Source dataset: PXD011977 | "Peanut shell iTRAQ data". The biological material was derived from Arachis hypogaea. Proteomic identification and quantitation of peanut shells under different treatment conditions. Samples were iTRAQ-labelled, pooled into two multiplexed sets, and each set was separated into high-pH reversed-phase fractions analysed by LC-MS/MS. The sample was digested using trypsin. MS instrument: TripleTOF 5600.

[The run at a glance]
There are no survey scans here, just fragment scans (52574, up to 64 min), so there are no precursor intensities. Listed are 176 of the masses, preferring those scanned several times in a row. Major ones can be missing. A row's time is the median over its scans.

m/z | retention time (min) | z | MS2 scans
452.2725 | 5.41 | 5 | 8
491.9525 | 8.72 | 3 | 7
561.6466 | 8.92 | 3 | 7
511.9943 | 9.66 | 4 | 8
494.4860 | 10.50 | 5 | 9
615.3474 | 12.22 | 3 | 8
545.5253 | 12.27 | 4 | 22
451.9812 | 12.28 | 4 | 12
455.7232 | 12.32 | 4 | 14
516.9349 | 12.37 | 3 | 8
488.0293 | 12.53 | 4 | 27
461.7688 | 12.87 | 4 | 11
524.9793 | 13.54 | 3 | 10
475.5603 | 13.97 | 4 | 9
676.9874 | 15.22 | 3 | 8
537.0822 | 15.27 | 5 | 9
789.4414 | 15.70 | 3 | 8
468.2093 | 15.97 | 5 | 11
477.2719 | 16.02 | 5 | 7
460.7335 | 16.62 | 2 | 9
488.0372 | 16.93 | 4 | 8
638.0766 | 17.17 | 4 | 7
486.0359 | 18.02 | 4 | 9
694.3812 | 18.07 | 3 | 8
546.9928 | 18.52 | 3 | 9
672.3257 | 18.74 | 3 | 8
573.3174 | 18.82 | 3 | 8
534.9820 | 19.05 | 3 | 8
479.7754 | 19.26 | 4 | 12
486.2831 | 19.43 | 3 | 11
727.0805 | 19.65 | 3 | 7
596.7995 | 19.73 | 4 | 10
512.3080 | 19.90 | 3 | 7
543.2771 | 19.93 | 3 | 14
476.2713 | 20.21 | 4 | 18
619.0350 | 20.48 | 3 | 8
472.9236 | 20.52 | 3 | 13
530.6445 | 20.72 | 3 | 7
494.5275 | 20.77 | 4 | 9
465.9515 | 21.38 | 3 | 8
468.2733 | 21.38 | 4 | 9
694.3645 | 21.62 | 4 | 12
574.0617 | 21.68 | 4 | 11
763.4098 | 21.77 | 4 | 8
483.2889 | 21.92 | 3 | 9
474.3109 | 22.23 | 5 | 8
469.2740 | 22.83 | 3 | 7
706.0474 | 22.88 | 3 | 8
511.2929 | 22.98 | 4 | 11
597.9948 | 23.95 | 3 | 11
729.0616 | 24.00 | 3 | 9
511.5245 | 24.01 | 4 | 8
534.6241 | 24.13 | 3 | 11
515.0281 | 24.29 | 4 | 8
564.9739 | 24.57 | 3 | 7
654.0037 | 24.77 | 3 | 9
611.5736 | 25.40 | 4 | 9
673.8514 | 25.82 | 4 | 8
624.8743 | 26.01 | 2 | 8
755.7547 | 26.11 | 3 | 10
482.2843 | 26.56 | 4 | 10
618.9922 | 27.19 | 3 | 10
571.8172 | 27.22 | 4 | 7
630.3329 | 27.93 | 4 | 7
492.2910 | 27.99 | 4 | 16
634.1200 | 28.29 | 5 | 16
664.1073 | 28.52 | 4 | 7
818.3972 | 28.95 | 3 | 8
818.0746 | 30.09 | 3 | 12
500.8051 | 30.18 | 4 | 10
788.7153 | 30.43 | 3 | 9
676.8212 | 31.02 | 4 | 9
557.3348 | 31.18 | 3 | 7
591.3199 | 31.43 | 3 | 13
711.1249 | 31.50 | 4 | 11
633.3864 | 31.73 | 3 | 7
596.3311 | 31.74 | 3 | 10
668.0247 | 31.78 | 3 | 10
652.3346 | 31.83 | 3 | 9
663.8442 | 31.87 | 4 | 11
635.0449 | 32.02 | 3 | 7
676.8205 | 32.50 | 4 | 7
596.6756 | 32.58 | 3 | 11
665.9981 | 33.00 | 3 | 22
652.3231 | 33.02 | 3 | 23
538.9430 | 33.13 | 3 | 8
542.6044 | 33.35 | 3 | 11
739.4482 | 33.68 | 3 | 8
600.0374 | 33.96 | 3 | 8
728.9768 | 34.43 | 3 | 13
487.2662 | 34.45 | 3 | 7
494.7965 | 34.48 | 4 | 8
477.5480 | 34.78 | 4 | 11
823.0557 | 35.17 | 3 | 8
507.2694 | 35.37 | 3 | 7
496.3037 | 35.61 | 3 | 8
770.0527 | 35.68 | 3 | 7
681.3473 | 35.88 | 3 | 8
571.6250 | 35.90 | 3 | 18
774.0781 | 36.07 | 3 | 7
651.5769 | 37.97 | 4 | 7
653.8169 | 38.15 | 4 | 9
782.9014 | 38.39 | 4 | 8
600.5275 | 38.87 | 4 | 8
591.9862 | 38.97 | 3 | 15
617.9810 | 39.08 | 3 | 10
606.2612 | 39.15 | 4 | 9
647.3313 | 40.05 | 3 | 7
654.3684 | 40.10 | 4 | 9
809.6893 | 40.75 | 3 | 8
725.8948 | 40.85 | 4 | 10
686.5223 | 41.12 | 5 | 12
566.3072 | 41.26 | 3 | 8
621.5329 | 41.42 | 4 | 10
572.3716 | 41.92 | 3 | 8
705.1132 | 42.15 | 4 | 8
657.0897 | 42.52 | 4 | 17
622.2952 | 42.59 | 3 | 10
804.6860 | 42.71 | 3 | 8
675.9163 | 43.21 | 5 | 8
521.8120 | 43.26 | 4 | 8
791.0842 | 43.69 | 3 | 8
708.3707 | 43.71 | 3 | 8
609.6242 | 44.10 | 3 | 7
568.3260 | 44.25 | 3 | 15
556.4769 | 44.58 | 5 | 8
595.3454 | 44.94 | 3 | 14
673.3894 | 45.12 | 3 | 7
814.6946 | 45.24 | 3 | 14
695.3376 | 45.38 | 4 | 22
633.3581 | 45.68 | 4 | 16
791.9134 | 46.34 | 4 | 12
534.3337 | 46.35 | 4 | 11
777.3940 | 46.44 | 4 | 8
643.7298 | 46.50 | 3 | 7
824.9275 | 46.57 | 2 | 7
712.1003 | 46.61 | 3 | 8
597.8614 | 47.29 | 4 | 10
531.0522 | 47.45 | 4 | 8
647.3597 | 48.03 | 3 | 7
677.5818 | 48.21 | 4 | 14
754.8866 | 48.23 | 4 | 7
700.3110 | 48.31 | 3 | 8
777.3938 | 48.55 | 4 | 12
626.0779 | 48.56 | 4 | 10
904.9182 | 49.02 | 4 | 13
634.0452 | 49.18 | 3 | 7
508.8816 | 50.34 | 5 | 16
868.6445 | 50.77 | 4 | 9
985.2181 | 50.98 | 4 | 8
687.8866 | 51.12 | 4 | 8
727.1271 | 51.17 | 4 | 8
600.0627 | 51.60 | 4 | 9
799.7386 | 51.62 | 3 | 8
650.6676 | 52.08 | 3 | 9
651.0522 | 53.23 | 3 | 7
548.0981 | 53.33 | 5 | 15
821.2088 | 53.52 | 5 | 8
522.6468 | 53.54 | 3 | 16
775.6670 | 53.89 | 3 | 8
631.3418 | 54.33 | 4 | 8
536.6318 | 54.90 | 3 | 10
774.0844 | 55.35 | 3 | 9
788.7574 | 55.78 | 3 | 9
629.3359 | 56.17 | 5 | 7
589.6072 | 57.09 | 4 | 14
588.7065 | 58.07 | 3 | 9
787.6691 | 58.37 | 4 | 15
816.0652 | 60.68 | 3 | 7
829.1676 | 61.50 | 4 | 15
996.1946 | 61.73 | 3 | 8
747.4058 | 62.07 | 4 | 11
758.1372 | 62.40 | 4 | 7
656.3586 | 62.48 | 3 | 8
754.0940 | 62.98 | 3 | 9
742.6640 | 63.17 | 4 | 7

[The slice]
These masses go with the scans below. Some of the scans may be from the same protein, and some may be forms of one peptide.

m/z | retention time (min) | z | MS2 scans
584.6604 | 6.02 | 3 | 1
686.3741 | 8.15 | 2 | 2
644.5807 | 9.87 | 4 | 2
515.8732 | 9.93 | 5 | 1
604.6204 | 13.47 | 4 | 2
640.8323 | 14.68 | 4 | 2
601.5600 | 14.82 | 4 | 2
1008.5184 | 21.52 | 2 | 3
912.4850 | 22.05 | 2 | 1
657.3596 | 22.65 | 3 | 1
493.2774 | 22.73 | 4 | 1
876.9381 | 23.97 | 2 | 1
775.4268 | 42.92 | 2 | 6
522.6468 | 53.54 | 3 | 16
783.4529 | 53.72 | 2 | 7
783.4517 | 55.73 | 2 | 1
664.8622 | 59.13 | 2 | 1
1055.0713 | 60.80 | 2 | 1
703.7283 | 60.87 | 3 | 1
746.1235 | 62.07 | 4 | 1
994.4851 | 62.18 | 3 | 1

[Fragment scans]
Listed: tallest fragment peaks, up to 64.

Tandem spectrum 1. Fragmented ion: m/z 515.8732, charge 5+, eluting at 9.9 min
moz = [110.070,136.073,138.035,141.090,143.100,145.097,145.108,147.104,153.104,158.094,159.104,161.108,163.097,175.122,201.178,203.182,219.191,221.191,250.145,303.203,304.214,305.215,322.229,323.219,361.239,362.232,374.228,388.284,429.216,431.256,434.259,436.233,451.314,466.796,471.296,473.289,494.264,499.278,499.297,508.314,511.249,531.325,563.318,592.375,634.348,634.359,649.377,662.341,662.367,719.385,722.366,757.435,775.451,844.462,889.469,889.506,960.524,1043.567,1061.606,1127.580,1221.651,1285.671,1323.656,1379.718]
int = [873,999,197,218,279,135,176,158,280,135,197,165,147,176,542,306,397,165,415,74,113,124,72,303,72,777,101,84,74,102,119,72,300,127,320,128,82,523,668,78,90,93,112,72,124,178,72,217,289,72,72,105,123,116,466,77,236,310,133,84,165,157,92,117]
Putative peptide: [iTRAQ8plex]-GHYLNATAGTC[Carbamidomethyl]EEM[Oxidation]IK[iTRAQ8plex]R (near certain)
Protein: Ribulose bisphosphate carboxylase large chain (Ahy_B02g059664, A0A445AH34)
Assigned peaks: 110.070 = immonium H, 136.073 = immonium Y, 158.094 = y1-NH3+, 175.122 = y1+, 250.145 = b2++, 304.214 = y2++, 305.215 = whole tag, 362.232 = b1+, 429.216 = y7+++, 436.233 = b5-H2O++, 471.296 = a2+, 499.297 = b2+, 563.318 = y6++, 634.359 = a3+, 662.367 = b3+, 722.366 = y9++, 757.435 = b4-H2O+, 775.451 = b4+, 889.469 = b5+, 960.524 = b6+, 1043.567 = b7-H2O+, 1285.671 = y7+

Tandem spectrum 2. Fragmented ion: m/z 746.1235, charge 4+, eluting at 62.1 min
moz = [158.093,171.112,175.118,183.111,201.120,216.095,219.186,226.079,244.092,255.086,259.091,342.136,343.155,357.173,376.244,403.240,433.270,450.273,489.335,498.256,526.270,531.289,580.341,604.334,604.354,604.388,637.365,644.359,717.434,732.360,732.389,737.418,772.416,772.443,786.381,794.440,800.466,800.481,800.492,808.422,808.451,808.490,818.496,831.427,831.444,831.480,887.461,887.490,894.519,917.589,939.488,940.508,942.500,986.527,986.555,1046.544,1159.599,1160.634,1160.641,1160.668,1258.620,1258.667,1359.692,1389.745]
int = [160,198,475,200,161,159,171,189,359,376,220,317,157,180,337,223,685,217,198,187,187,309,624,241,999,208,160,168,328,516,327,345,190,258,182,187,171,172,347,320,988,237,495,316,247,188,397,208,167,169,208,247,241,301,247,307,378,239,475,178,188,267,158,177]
Putative peptide: [iTRAQ8plex]-QFLDMPEDALQMVLSQVSDQNLR (very likely)
Protein: RNA helicase (Ahy_B10g105285, A0A444X7M2)
Assigned peaks: 158.093 = y1-NH3+, 175.118 = y1+, 433.270 = b1+, 580.341 = b2+, 732.360 = y6+, 808.451 = b4+, 831.427 = y7+, 939.488 = b5+, 1159.599 = y10+, 1258.667 = y11+

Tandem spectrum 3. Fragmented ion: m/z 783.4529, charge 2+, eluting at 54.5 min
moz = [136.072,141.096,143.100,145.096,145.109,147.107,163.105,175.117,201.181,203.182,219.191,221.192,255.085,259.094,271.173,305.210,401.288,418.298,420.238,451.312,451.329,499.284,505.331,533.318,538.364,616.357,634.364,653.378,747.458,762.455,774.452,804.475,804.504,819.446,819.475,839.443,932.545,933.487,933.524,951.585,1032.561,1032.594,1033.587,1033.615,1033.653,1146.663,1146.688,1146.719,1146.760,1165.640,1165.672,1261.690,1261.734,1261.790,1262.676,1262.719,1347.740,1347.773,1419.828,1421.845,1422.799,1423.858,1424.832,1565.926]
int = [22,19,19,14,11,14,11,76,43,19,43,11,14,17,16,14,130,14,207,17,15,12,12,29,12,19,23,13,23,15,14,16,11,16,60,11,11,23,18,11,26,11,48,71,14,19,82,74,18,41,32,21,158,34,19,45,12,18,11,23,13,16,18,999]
Putative peptide: [iTRAQ8plex]-DITLGFVDLLR (near certain)
Protein: Ribulose bisphosphate carboxylase large chain (Ahy_B02g059664, A0A445AH34)
Assigned peaks: 175.117 = y1+, 271.173 = y2-NH3+, 401.288 = y3+, 420.238 = b1+, 499.284 = y4-NH3+, 505.331 = a2+, 533.318 = b2+, 616.357 = b3-H2O+, 634.364 = b3+, 747.458 = b4+, 762.455 = y6+, 774.452 = precursor-H2O++, 804.475 = b5+, 819.475 = y7+, 932.545 = y8+, 933.524 = b6-H2O+, 1032.594 = b7-H2O+, 1033.615 = y9+, 1146.688 = y10+, 1165.640 = b8+, 1565.926 = precursor+

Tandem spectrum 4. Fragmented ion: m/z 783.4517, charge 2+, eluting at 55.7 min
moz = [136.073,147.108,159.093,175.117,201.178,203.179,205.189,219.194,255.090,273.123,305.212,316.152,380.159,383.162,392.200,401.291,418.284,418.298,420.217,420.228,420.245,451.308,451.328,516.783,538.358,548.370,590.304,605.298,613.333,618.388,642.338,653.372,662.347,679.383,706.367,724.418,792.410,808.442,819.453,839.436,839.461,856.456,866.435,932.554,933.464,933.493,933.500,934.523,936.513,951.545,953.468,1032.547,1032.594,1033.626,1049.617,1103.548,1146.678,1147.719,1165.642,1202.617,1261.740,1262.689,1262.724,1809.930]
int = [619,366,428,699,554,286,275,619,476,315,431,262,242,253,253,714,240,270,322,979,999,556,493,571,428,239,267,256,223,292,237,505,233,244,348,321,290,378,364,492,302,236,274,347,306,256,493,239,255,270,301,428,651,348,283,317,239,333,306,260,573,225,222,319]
Same precursor as scan 3. The peaks in common include that scan's b1+, b8+, y1+, y3+, y8+ and y10+.
Putative peptide: [iTRAQ8plex]-DITLGFVDLLR (near certain)
Protein: Ribulose bisphosphate carboxylase large chain (Ahy_B02g059664, A0A445AH34)
Assigned peaks: 175.117 = y1+, 305.212 = whole tag, 401.291 = y3+, 420.245 = b1+, 932.554 = y8+, 951.545 = b6+, 1032.594 = b7-H2O+, 1146.678 = y10+, 1165.642 = b8+

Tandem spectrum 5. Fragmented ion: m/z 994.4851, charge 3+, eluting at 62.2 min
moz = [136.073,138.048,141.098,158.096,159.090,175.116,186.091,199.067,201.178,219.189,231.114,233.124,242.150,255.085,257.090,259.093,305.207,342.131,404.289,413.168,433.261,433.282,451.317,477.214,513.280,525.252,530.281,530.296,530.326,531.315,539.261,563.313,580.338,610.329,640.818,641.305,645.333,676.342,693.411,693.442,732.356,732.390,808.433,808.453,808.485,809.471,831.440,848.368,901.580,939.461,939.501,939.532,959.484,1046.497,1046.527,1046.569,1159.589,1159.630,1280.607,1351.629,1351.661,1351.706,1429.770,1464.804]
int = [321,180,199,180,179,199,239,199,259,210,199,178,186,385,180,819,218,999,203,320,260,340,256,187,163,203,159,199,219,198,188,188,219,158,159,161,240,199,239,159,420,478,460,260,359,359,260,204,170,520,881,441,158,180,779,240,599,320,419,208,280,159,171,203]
The same neutral mass as scan 2, in a different charge state and at about the same time. Shared peaks include that scan's b2+, b4+, b5+, y1+, y6+, y7+ and y10+.
Putative peptide: [iTRAQ8plex]-QFLDMPEDALQMVLSQVSDQNLR (near certain)
Protein: RNA helicase (Ahy_B10g105285, A0A444X7M2)
Assigned peaks: 175.116 = y1+, 342.131 = int(PED), 413.168 = int(PEDA), 513.280 = y4-NH3+, 530.296 = y4+, 563.313 = b2-NH3+, 580.338 = b2+, 645.333 = y5+, 693.411 = b3+, 732.356 = y6+, 808.453 = b4+, 831.440 = y7+, 939.501 = b5+, 959.484 = y8+, 1046.527 = y9+, 1159.589 = y10+, 1280.607 = b8+, 1351.661 = b9+

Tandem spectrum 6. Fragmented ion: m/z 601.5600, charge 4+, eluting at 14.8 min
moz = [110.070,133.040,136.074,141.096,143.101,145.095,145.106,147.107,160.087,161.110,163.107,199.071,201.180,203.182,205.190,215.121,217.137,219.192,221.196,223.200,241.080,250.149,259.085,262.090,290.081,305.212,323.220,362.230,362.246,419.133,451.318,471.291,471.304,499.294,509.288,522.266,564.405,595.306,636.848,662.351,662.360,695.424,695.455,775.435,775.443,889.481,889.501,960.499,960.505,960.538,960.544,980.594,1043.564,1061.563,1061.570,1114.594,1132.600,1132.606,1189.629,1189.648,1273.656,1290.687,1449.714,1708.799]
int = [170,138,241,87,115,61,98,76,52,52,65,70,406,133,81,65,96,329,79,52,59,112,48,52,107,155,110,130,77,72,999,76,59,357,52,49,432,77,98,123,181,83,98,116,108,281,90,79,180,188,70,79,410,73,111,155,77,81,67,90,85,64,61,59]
Compared with scan 1, this peptide measures about 172.12 Da lighter. Recurring here: that scan's b1+, b2+, b2++, b3+, b4+, b5+ and b6+.
Putative peptide: [iTRAQ8plex]-GHYLNATAGTC[Carbamidomethyl]EEMIK[iTRAQ8plex] (near certain)
Protein: Ribulose bisphosphate carboxylase large chain (Ahy_B02g059664, A0A445AH34)
Assigned peaks: 110.070 = immonium H, 136.074 = immonium Y, 250.149 = b2++, 290.081 = int(C[Carbamidomethyl]E), 305.212 = whole tag, 362.230 = b1+, 451.318 = y1+, 471.304 = a2+, 499.294 = b2+, 564.405 = y2+, 595.306 = b9++, 636.848 = b10-H2O++, 662.360 = b3+, 695.455 = y3+, 775.443 = b4+, 889.481 = b5+, 960.505 = b6+, 1043.564 = b7-H2O+, 1061.570 = b7+, 1114.594 = b8-H2O+, 1132.606 = b8+, 1189.629 = b9+, 1273.656 = b10-NH3+, 1290.687 = b10+, 1708.799 = b13+

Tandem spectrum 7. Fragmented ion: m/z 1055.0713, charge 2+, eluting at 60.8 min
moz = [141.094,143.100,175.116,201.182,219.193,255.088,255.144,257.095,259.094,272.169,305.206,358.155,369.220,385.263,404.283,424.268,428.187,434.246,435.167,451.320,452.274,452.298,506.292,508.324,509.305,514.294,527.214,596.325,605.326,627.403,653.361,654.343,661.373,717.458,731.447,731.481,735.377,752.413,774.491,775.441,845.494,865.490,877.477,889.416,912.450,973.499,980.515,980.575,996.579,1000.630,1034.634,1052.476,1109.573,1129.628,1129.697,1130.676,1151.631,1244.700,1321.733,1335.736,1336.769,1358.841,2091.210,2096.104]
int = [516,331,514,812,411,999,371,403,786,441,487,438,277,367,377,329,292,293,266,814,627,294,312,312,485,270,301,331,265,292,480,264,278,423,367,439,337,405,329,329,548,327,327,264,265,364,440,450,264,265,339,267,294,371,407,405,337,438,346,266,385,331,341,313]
Putative peptide: [iTRAQ8plex]-FGSGVIDELLFLELPR (near certain)
Protein: Transcriptional regulator SLK2 (Ahy_B05g074067, A0A444YXV6)
Assigned peaks: 175.116 = y1+, 255.144 = y2-NH3+, 272.169 = y2+, 385.263 = y3+, 452.274 = b1+, 509.305 = b2+, 514.294 = y4+, 596.325 = b3+, 653.361 = b4+, 752.413 = b5+, 865.490 = b6+, 980.515 = b7+, 1000.630 = y8+, 1109.573 = b8+, 1244.700 = y10+, 1335.736 = b10+

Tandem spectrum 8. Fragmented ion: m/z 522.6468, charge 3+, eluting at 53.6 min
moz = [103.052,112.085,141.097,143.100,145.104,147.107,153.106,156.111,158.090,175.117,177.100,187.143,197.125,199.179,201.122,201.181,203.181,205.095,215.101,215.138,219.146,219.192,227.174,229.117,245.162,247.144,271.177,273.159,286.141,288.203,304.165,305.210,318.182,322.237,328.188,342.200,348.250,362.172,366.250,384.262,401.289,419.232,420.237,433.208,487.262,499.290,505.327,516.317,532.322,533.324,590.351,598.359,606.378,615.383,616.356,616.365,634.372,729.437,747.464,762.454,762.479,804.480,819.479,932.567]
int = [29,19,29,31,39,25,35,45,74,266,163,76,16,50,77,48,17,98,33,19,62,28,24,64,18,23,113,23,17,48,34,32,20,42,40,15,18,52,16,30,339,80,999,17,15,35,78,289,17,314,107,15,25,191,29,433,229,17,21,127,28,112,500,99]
Same neutral mass as scan 3, in a different charge state. The peaks in common include that scan's b3+, b4+, b5+, y1+, y3+, y6+, y7+ and y8+.
Putative peptide: [iTRAQ8plex]-DITLGFVDLLR (near certain)
Protein: Ribulose bisphosphate carboxylase large chain (Ahy_B02g059664, A0A445AH34)
Assigned peaks: 158.090 = y1-NH3+, 175.117 = y1+, 187.143 = int(IT-CO), 201.122 = int(DL-CO), 215.138 = int(IT), 227.174 = int(LL), 229.117 = int(DL), 247.144 = int(FV), 271.177 = y2-NH3+, 288.203 = y2+, 304.165 = int(GFV), 318.182 = int(LGF), 328.188 = int(VDL), 362.172 = int(FVD), 384.262 = y3-NH3+, 401.289 = y3+, 419.232 = int(TLGF), 420.237 = b1+, 499.290 = y4-NH3+, 505.327 = a2+, 516.317 = y4+, 533.324 = b2+, 598.359 = y5-NH3+, 606.378 = a3+, 615.383 = y5+, 616.365 = b3-H2O+, 634.372 = b3+, 729.437 = b4-H2O+, 747.464 = b4+, 762.454 = y6+, 804.480 = b5+, 819.479 = y7+, 932.567 = y8+

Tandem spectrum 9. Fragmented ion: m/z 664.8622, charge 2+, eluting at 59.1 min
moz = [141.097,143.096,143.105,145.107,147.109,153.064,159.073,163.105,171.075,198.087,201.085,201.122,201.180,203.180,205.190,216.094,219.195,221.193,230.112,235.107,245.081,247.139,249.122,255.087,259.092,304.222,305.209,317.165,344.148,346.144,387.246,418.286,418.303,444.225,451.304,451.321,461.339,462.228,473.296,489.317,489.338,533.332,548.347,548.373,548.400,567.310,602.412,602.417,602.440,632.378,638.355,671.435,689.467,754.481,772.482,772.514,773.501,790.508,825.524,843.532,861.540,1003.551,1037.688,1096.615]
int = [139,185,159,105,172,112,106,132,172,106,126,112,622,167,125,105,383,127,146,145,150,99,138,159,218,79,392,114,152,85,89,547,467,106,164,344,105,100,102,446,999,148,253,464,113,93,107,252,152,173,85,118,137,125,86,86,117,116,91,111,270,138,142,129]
Putative peptide: no reliable match

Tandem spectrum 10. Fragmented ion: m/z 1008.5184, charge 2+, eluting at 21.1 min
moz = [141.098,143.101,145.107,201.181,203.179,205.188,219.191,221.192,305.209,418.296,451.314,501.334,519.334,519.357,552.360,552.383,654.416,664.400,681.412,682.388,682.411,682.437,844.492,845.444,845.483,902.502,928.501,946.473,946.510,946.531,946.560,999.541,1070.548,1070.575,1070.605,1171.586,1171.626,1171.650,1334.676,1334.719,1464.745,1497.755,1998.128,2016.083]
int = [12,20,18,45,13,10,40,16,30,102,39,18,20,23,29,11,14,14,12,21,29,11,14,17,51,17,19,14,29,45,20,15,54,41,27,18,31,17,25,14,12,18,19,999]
Putative peptide: [iTRAQ8plex]-LTYYTPEYETK[iTRAQ8plex] (near certain)
Protein: Ribulose bisphosphate carboxylase large chain (Ahy_B02g059664, A0A445AH34)
Assigned peaks: 418.296 = b1+, 451.314 = y1+, 501.334 = b2-H2O+, 519.357 = b2+, 552.360 = y2+, 654.416 = a3+, 664.400 = b3-H2O+, 681.412 = y3+, 682.411 = b3+, 844.492 = y4+, 845.483 = b4+, 928.501 = b5-H2O+, 946.510 = b5+, 999.541 = precursor-H2O++, 1070.575 = y6+, 1171.626 = y7+, 1334.676 = y8+, 1464.745 = b9+, 1497.755 = y9+, 2016.083 = precursor+

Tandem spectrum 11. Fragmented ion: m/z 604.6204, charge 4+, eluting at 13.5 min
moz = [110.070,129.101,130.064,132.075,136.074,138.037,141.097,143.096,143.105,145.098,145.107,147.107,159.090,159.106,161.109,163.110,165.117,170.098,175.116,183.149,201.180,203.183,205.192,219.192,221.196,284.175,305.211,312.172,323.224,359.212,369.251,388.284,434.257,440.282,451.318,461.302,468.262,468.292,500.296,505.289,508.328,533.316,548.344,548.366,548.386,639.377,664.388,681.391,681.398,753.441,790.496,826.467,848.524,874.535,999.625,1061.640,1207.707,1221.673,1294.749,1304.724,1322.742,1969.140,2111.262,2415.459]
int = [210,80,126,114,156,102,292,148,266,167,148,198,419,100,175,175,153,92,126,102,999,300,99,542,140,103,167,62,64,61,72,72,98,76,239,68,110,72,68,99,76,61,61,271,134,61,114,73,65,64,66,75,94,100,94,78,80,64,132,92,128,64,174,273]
Putative peptide: [iTRAQ8plex]-YGRPLLGC[Carbamidomethyl]TIK[iTRAQ8plex]PK[iTRAQ8plex] (very likely)
Protein: Ribulose bisphosphate carboxylase large chain (Ahy_B02g059664, A0A445AH34)
Assigned peaks: 136.074 = immonium Y, 305.211 = whole tag, 440.282 = a1+, 451.318 = y1+, 548.366 = y2+, 681.398 = b3+, 1061.640 = b7+, 1221.673 = b8+, 2415.459 = precursor+

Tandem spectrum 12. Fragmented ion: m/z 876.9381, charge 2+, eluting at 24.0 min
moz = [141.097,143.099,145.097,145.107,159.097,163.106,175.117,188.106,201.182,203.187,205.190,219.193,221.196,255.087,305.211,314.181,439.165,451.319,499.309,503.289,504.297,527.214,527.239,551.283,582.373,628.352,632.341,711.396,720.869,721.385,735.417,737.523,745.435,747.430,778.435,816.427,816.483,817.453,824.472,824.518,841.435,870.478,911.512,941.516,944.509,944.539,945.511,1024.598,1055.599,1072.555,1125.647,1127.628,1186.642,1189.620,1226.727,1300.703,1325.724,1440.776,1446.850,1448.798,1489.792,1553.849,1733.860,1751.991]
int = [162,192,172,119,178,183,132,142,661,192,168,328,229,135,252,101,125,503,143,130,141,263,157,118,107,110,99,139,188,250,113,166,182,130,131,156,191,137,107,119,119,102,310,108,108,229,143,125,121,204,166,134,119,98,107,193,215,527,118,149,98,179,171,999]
Putative peptide: [Acetyl]-ANNNATTLSLEMK[iTRAQ8plex] (very likely)
Protein: Uncharacterized protein (Ahy_B01g051679, A0A445AMK6)
Assigned peaks: 305.211 = whole tag, 439.165 = b4-NH3+, 451.319 = y1+, 504.297 = y6-NH3++, 527.214 = b5+, 711.396 = y3+, 824.472 = y4+, 911.512 = y5+, 1024.598 = y6+, 1125.647 = y7+

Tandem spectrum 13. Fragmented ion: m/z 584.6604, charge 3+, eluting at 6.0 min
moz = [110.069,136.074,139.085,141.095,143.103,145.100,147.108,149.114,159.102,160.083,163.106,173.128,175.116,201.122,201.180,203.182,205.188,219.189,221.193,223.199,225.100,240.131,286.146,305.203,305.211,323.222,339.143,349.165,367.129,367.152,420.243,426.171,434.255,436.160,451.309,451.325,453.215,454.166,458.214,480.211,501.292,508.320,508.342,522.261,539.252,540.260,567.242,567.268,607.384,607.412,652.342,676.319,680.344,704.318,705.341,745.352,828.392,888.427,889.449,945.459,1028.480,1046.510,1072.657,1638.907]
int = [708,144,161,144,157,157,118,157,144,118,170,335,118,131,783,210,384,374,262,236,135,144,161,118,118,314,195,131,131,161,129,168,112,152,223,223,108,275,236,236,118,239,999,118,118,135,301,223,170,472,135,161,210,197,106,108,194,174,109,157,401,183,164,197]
Putative peptide: LSGGDHIHAGTVVGK[iTRAQ8plex] (near certain)
Protein: Ribulose bisphosphate carboxylase large chain (Ahy_B02g059664, A0A445AH34)
Assigned peaks: 110.069 = immonium H, 173.128 = a2+, 201.122 = b2+, 240.131 = b3-H2O+, 451.325 = y1+, 508.342 = y2+, 567.242 = b6+, 607.412 = y3+, 652.342 = a7+, 680.344 = b7+, 888.427 = b9+, 945.459 = b10+, 1028.480 = b11-H2O+, 1046.510 = b11+, 1072.657 = y8+, 1638.907 = y14+

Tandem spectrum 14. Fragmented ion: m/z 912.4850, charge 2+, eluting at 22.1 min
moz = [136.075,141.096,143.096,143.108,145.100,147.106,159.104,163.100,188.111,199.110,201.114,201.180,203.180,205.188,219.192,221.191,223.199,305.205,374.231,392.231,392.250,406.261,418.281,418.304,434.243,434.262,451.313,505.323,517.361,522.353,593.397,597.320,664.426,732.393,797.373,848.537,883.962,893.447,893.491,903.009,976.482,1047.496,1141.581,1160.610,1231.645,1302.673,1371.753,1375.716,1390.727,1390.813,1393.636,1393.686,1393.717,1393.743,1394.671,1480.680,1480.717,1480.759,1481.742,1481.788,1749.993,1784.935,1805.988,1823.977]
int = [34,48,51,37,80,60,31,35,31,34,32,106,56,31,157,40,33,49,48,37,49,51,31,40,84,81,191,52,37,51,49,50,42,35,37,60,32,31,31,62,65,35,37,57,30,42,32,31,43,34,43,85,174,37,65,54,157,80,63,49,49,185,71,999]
Putative peptide: [iTRAQ8plex]-EYYTDALAAAK[iTRAQ8plex] (near certain)
Protein: TATA element modulatory factor 1 TATA binding domain-containing protein (Ahy_A07g037330, A0A445CIF7)
Assigned peaks: 136.075 = immonium Y, 406.261 = a1+, 434.262 = b1+, 451.313 = y1+, 505.323 = y2-NH3+, 522.353 = y2+, 593.397 = y3+, 597.320 = b2+, 664.426 = y4+, 732.393 = a3+, 848.537 = y6+, 1047.496 = b6+, 1302.673 = b9+, 1390.727 = y10+

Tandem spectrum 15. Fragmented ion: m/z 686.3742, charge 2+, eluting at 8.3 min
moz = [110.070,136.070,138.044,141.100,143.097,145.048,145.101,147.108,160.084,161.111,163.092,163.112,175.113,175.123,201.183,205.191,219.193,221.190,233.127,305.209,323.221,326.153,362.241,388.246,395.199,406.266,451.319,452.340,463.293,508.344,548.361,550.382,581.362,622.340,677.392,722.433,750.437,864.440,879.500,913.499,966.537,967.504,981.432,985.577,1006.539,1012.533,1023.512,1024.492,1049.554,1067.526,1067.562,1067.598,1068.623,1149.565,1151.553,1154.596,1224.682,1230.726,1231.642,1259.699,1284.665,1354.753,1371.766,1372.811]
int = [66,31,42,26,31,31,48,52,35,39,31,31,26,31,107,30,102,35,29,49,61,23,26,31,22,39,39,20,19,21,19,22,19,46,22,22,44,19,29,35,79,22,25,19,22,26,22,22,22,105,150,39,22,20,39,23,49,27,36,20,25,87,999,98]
Putative peptide: unidentified

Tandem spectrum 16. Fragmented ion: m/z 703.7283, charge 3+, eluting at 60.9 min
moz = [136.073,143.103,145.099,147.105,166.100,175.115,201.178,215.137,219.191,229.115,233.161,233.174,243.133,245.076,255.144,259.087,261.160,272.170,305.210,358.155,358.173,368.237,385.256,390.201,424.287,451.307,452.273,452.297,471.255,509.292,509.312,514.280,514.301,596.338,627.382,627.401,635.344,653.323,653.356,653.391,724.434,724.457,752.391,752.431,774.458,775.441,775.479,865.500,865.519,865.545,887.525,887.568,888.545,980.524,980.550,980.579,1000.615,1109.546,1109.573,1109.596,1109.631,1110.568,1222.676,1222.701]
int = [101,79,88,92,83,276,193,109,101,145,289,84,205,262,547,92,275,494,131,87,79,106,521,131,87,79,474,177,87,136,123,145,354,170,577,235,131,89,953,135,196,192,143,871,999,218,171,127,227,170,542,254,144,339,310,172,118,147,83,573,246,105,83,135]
Same neutral mass as scan 7, at another charge and at about the same time. The peaks in common include scan 7's b4+, b6+, b7+, b8+, y2+, y3+, y4+ and y8+.
Putative peptide: [iTRAQ8plex]-FGSGVIDELLFLELPR (near certain)
Protein: Transcriptional regulator SLK2 (Ahy_B05g074067, A0A444YXV6)
Assigned peaks: 215.137 = int(EL-CO), 243.133 = int(EL), 245.076 = int(DE), 255.144 = y2-NH3+, 261.160 = int(LF), 272.170 = y2+, 305.210 = whole tag, 385.256 = y3+, 390.201 = int(FLE), 424.287 = a1+, 452.273 = b1+, 509.312 = b2+, 514.301 = y4+, 596.338 = b3+, 627.382 = y5+, 635.344 = b4-H2O+, 653.356 = b4+, 724.434 = a5+, 752.431 = b5+, 774.458 = y6+, 865.500 = b6+, 887.525 = y7+, 980.524 = b7+, 1000.615 = y8+, 1109.573 = b8+, 1110.568 = b8+ isotope, 1222.676 = b9+

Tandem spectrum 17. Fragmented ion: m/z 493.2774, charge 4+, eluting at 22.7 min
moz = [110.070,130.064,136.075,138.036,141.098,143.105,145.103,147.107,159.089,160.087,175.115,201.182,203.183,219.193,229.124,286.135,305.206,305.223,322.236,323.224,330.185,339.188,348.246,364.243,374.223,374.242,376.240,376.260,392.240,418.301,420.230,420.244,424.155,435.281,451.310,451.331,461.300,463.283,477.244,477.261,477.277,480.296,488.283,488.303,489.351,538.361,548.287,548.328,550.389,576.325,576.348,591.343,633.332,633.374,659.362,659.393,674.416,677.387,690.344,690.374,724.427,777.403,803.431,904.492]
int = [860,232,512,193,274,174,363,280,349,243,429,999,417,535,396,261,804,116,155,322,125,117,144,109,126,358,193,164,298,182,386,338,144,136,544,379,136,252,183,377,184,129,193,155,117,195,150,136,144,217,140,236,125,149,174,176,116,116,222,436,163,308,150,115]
Putative peptide: [iTRAQ8plex]-SAQADIDAVAWSK[iTRAQ8plex] (very likely)
Protein: Dynamin-type G domain-containing protein (Ahy_A03g012897, A0A445DUF4)
Assigned peaks: 364.243 = a1+, 392.240 = b1+, 435.281 = a2+, 451.310 = y1+, 463.283 = b2+, 591.343 = b3+, 690.374 = y10++, 724.427 = y3+, 777.403 = b5+

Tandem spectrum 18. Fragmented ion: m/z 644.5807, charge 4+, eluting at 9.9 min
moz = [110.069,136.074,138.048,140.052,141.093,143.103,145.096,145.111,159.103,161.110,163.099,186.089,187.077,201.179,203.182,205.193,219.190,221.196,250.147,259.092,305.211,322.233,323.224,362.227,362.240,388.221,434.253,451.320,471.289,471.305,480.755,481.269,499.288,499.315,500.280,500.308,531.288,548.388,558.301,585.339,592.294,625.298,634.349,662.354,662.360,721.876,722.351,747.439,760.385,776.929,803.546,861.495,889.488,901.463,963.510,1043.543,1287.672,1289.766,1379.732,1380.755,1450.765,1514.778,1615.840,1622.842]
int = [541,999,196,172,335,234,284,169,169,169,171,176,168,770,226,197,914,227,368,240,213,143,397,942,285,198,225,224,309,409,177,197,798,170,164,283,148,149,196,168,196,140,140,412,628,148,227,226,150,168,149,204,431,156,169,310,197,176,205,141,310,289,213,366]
Same neutral mass as scan 1, in a different charge state and at about the same time. The peaks in common include that scan's b1+, b2+, b2++, b3+ and b5+.
Putative peptide: [iTRAQ8plex]-GHYLNATAGTC[Carbamidomethyl]EEM[Oxidation]IK[iTRAQ8plex]R (very likely)
Protein: Ribulose bisphosphate carboxylase large chain (Ahy_B02g059664, A0A445AH34)
Assigned peaks: 110.069 = immonium H, 136.074 = immonium Y, 250.147 = b2++, 305.211 = whole tag, 362.240 = b1+, 388.221 = b4++, 471.305 = a2+, 480.755 = b6++, 499.288 = b2+, 531.288 = b7++, 558.301 = b8-NH3++, 634.349 = a3+, 662.354 = b3+, 889.488 = b5+, 1043.543 = b7-H2O+, 1450.765 = y10-CH4SO+, 1514.778 = y10+, 1615.840 = y11+, 1622.842 = y12-CH4SO+

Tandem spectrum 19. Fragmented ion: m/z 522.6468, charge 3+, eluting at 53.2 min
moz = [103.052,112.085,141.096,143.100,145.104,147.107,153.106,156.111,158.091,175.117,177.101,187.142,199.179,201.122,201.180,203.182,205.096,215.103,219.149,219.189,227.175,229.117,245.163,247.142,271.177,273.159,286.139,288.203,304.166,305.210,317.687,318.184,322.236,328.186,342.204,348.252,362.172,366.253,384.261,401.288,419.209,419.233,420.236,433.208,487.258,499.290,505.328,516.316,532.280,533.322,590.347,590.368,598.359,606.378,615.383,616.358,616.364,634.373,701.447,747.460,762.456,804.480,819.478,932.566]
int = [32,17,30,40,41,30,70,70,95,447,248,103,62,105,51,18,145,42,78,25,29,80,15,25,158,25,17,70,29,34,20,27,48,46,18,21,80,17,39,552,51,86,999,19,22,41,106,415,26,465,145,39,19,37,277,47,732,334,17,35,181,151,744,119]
Same precursor as scan 8 and at about the same time. Recurring here: that scan's y1+, y2+, y3+, y4+, y5+, y6+, y7+ and y8+.
Putative peptide: [iTRAQ8plex]-DITLGFVDLLR (near certain)
Protein: Ribulose bisphosphate carboxylase large chain (Ahy_B02g059664, A0A445AH34)
Assigned peaks: 158.091 = y1-NH3+, 175.117 = y1+, 177.101 = int(GF-CO), 199.179 = int(LL-CO), 201.122 = int(DL-CO), 205.096 = int(GF), 215.103 = int(VD), 219.149 = int(FV-CO), 227.175 = int(LL), 229.117 = int(DL), 247.142 = int(FV), 271.177 = y2-NH3+, 288.203 = y2+, 304.166 = int(GFV), 318.184 = int(LGF), 328.186 = int(VDL), 342.204 = int(DLL), 362.172 = int(FVD), 384.261 = y3-NH3+, 401.288 = y3+, 419.233 = int(TLGF), 420.236 = b1+, 499.290 = y4-NH3+, 505.328 = a2+, 516.316 = y4+, 533.322 = b2+, 598.359 = y5-NH3+, 606.378 = a3+, 615.383 = y5+, 616.358 = b3-H2O+, 634.373 = b3+, 747.460 = b4+, 762.456 = y6+, 804.480 = b5+, 819.478 = y7+, 932.566 = y8+

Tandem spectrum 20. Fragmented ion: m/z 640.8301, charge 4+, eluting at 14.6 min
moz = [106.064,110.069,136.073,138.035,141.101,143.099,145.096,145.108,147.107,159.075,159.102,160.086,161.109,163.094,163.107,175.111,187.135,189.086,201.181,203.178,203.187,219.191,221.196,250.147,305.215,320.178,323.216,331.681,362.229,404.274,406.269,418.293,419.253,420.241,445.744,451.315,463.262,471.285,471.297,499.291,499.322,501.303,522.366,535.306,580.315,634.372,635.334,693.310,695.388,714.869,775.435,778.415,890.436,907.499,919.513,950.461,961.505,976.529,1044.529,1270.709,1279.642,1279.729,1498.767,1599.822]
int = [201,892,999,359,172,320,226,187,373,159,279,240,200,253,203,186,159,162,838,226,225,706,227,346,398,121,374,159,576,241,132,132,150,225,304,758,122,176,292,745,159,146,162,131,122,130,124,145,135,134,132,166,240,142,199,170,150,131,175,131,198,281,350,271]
Against scan 1, this peptide measures about 15.04 Da lighter. Shared peaks include scan 1's b1+, b2+, b2++ and b4+.
Putative peptide: [iTRAQ8plex]-GHYLN[Deamidated]ATAGTC[Carbamidomethyl]EEMIK[iTRAQ8plex]R (very likely); alternatively [iTRAQ8plex]-GHYLNATAGTC[Carbamidomethyl]EEMIK[iTRAQ8plex]R via the M+1 peak (long shot)
The extra dalton could be deamidation or an isotope peak.
Protein: Ribulose bisphosphate carboxylase large chain (Ahy_B02g059664, A0A445AH34)
Assigned peaks (top candidate): 110.069 = immonium H, 250.147 = b2++, 305.215 = whole tag, 331.681 = b3++, 362.229 = b1+, 445.744 = b5++, 471.297 = a2+, 499.291 = b2+, 634.372 = a3+, 635.334 = y7++, 775.435 = b4+, 961.505 = b6+, 1044.529 = b7-H2O+, 1498.767 = y10+, 1599.822 = y11+

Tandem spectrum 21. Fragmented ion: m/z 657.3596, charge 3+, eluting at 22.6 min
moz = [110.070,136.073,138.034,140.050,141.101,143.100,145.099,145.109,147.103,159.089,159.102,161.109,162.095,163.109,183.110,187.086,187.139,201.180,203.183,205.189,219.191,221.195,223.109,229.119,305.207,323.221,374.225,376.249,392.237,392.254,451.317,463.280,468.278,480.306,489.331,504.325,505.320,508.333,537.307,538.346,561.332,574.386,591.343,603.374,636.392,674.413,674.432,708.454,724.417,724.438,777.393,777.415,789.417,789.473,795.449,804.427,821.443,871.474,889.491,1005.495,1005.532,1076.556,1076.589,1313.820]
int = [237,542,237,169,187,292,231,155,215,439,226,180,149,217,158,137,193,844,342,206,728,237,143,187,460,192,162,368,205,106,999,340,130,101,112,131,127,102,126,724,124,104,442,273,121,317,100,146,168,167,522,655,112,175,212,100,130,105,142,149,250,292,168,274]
The same neutral mass as scan 17, at another charge and at about the same time. Shared peaks include that scan's b1+, b2+, b3+, b5+, y1+ and y3+.
Putative peptide: [iTRAQ8plex]-SAQADIDAVAWSK[iTRAQ8plex] (near certain)
Protein: Dynamin-type G domain-containing protein (Ahy_A03g012897, A0A445DUF4)
Assigned peaks: 159.089 = immonium W, 392.237 = b1+, 451.317 = y1+, 463.280 = b2+, 538.346 = y2+, 591.343 = b3+, 724.438 = y3+, 777.415 = b5+, 1005.532 = b7+, 1076.556 = b8+

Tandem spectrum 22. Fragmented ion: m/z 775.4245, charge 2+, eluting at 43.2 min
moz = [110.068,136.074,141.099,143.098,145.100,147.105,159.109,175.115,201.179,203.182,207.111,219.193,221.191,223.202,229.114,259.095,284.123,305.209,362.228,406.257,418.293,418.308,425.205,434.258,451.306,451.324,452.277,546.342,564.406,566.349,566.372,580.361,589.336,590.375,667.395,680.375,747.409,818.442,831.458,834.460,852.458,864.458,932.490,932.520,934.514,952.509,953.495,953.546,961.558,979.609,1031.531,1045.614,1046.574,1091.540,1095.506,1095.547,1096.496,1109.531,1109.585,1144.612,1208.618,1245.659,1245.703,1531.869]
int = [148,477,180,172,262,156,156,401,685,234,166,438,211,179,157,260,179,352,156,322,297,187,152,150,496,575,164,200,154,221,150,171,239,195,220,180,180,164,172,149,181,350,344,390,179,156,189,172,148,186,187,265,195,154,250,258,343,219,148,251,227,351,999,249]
Putative peptide: [iTRAQ8plex]-TIAELEAELTR (very likely)
Protein: Dynamin-type G domain-containing protein (Ahy_A03g012897, A0A445DUF4)
Assigned peaks: 175.115 = y1+, 305.209 = whole tag, 406.257 = b1+, 589.336 = y5+, 590.375 = b3+, 831.458 = y7+, 961.558 = b6+, 1031.531 = y9+, 1144.612 = y10+

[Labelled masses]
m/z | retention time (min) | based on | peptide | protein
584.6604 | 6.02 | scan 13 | LSGGDHIHAGTVVGK[iTRAQ8plex] | Ribulose bisphosphate carboxylase large chain (A0A445AH34)
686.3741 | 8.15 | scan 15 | unlabelled | -
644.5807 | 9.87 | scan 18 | [iTRAQ8plex]-GHYLNATAGTC[Carbamidomethyl]EEM[Oxidation]IK[iTRAQ8plex]R | Ribulose bisphosphate carboxylase large chain (A0A445AH34)
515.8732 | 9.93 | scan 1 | [iTRAQ8plex]-GHYLNATAGTC[Carbamidomethyl]EEM[Oxidation]IK[iTRAQ8plex]R | Ribulose bisphosphate carboxylase large chain (A0A445AH34)
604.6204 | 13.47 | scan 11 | [iTRAQ8plex]-YGRPLLGC[Carbamidomethyl]TIK[iTRAQ8plex]PK[iTRAQ8plex] | Ribulose bisphosphate carboxylase large chain (A0A445AH34)
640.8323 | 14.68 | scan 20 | [iTRAQ8plex]-GHYLN[Deamidated]ATAGTC[Carbamidomethyl]EEMIK[iTRAQ8plex]R | Ribulose bisphosphate carboxylase large chain (A0A445AH34)
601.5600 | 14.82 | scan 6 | [iTRAQ8plex]-GHYLNATAGTC[Carbamidomethyl]EEMIK[iTRAQ8plex] | Ribulose bisphosphate carboxylase large chain (A0A445AH34)
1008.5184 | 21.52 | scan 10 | [iTRAQ8plex]-LTYYTPEYETK[iTRAQ8plex] | Ribulose bisphosphate carboxylase large chain (A0A445AH34)
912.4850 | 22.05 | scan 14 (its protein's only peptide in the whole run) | [iTRAQ8plex]-EYYTDALAAAK[iTRAQ8plex] | TATA element modulatory factor 1 TATA binding domain-containing protein (A0A445CIF7) (rests on one peptide)
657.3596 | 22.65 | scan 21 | [iTRAQ8plex]-SAQADIDAVAWSK[iTRAQ8plex] | Dynamin-type G domain-containing protein (A0A445DUF4)
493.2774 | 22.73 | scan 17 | [iTRAQ8plex]-SAQADIDAVAWSK[iTRAQ8plex] | Dynamin-type G domain-containing protein (A0A445DUF4)
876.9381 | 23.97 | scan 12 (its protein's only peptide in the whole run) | [Acetyl]-ANNNATTLSLEMK[iTRAQ8plex] | Uncharacterized protein (A0A445AMK6) (rests on one peptide)
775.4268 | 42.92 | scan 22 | [iTRAQ8plex]-TIAELEAELTR | Dynamin-type G domain-containing protein (A0A445DUF4)
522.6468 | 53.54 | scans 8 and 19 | [iTRAQ8plex]-DITLGFVDLLR | Ribulose bisphosphate carboxylase large chain (A0A445AH34)
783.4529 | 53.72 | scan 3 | [iTRAQ8plex]-DITLGFVDLLR | Ribulose bisphosphate carboxylase large chain (A0A445AH34)
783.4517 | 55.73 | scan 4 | [iTRAQ8plex]-DITLGFVDLLR | Ribulose bisphosphate carboxylase large chain (A0A445AH34)
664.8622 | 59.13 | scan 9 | unlabelled | -
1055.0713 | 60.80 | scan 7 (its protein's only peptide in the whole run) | [iTRAQ8plex]-FGSGVIDELLFLELPR | Transcriptional regulator SLK2 (A0A444YXV6) (rests on one peptide)
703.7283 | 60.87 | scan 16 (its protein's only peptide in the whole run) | [iTRAQ8plex]-FGSGVIDELLFLELPR | Transcriptional regulator SLK2 (A0A444YXV6) (rests on one peptide)
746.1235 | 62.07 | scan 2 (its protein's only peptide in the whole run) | [iTRAQ8plex]-QFLDMPEDALQMVLSQVSDQNLR | RNA helicase (A0A444X7M2) (rests on one peptide)
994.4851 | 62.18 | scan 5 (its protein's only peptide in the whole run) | [iTRAQ8plex]-QFLDMPEDALQMVLSQVSDQNLR | RNA helicase (A0A444X7M2) (rests on one peptide)

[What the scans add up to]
- Scans 1, 3, 4, 6, 8, 10, 11, 13, 18, 19 and 20: 6 peptides of Ribulose bisphosphate carboxylase large chain (Ahy_B02g059664, A0A445AH34). These scans cover residues 29-39, 172-184, 244-260, 327-341 and 347-357 of its 482 residues.
- Scans 17, 21 and 22: 2 peptides of Dynamin-type G domain-containing protein (Ahy_A03g012897, A0A445DUF4). These scans cover residues 309-319 and 598-610 of its 627 residues.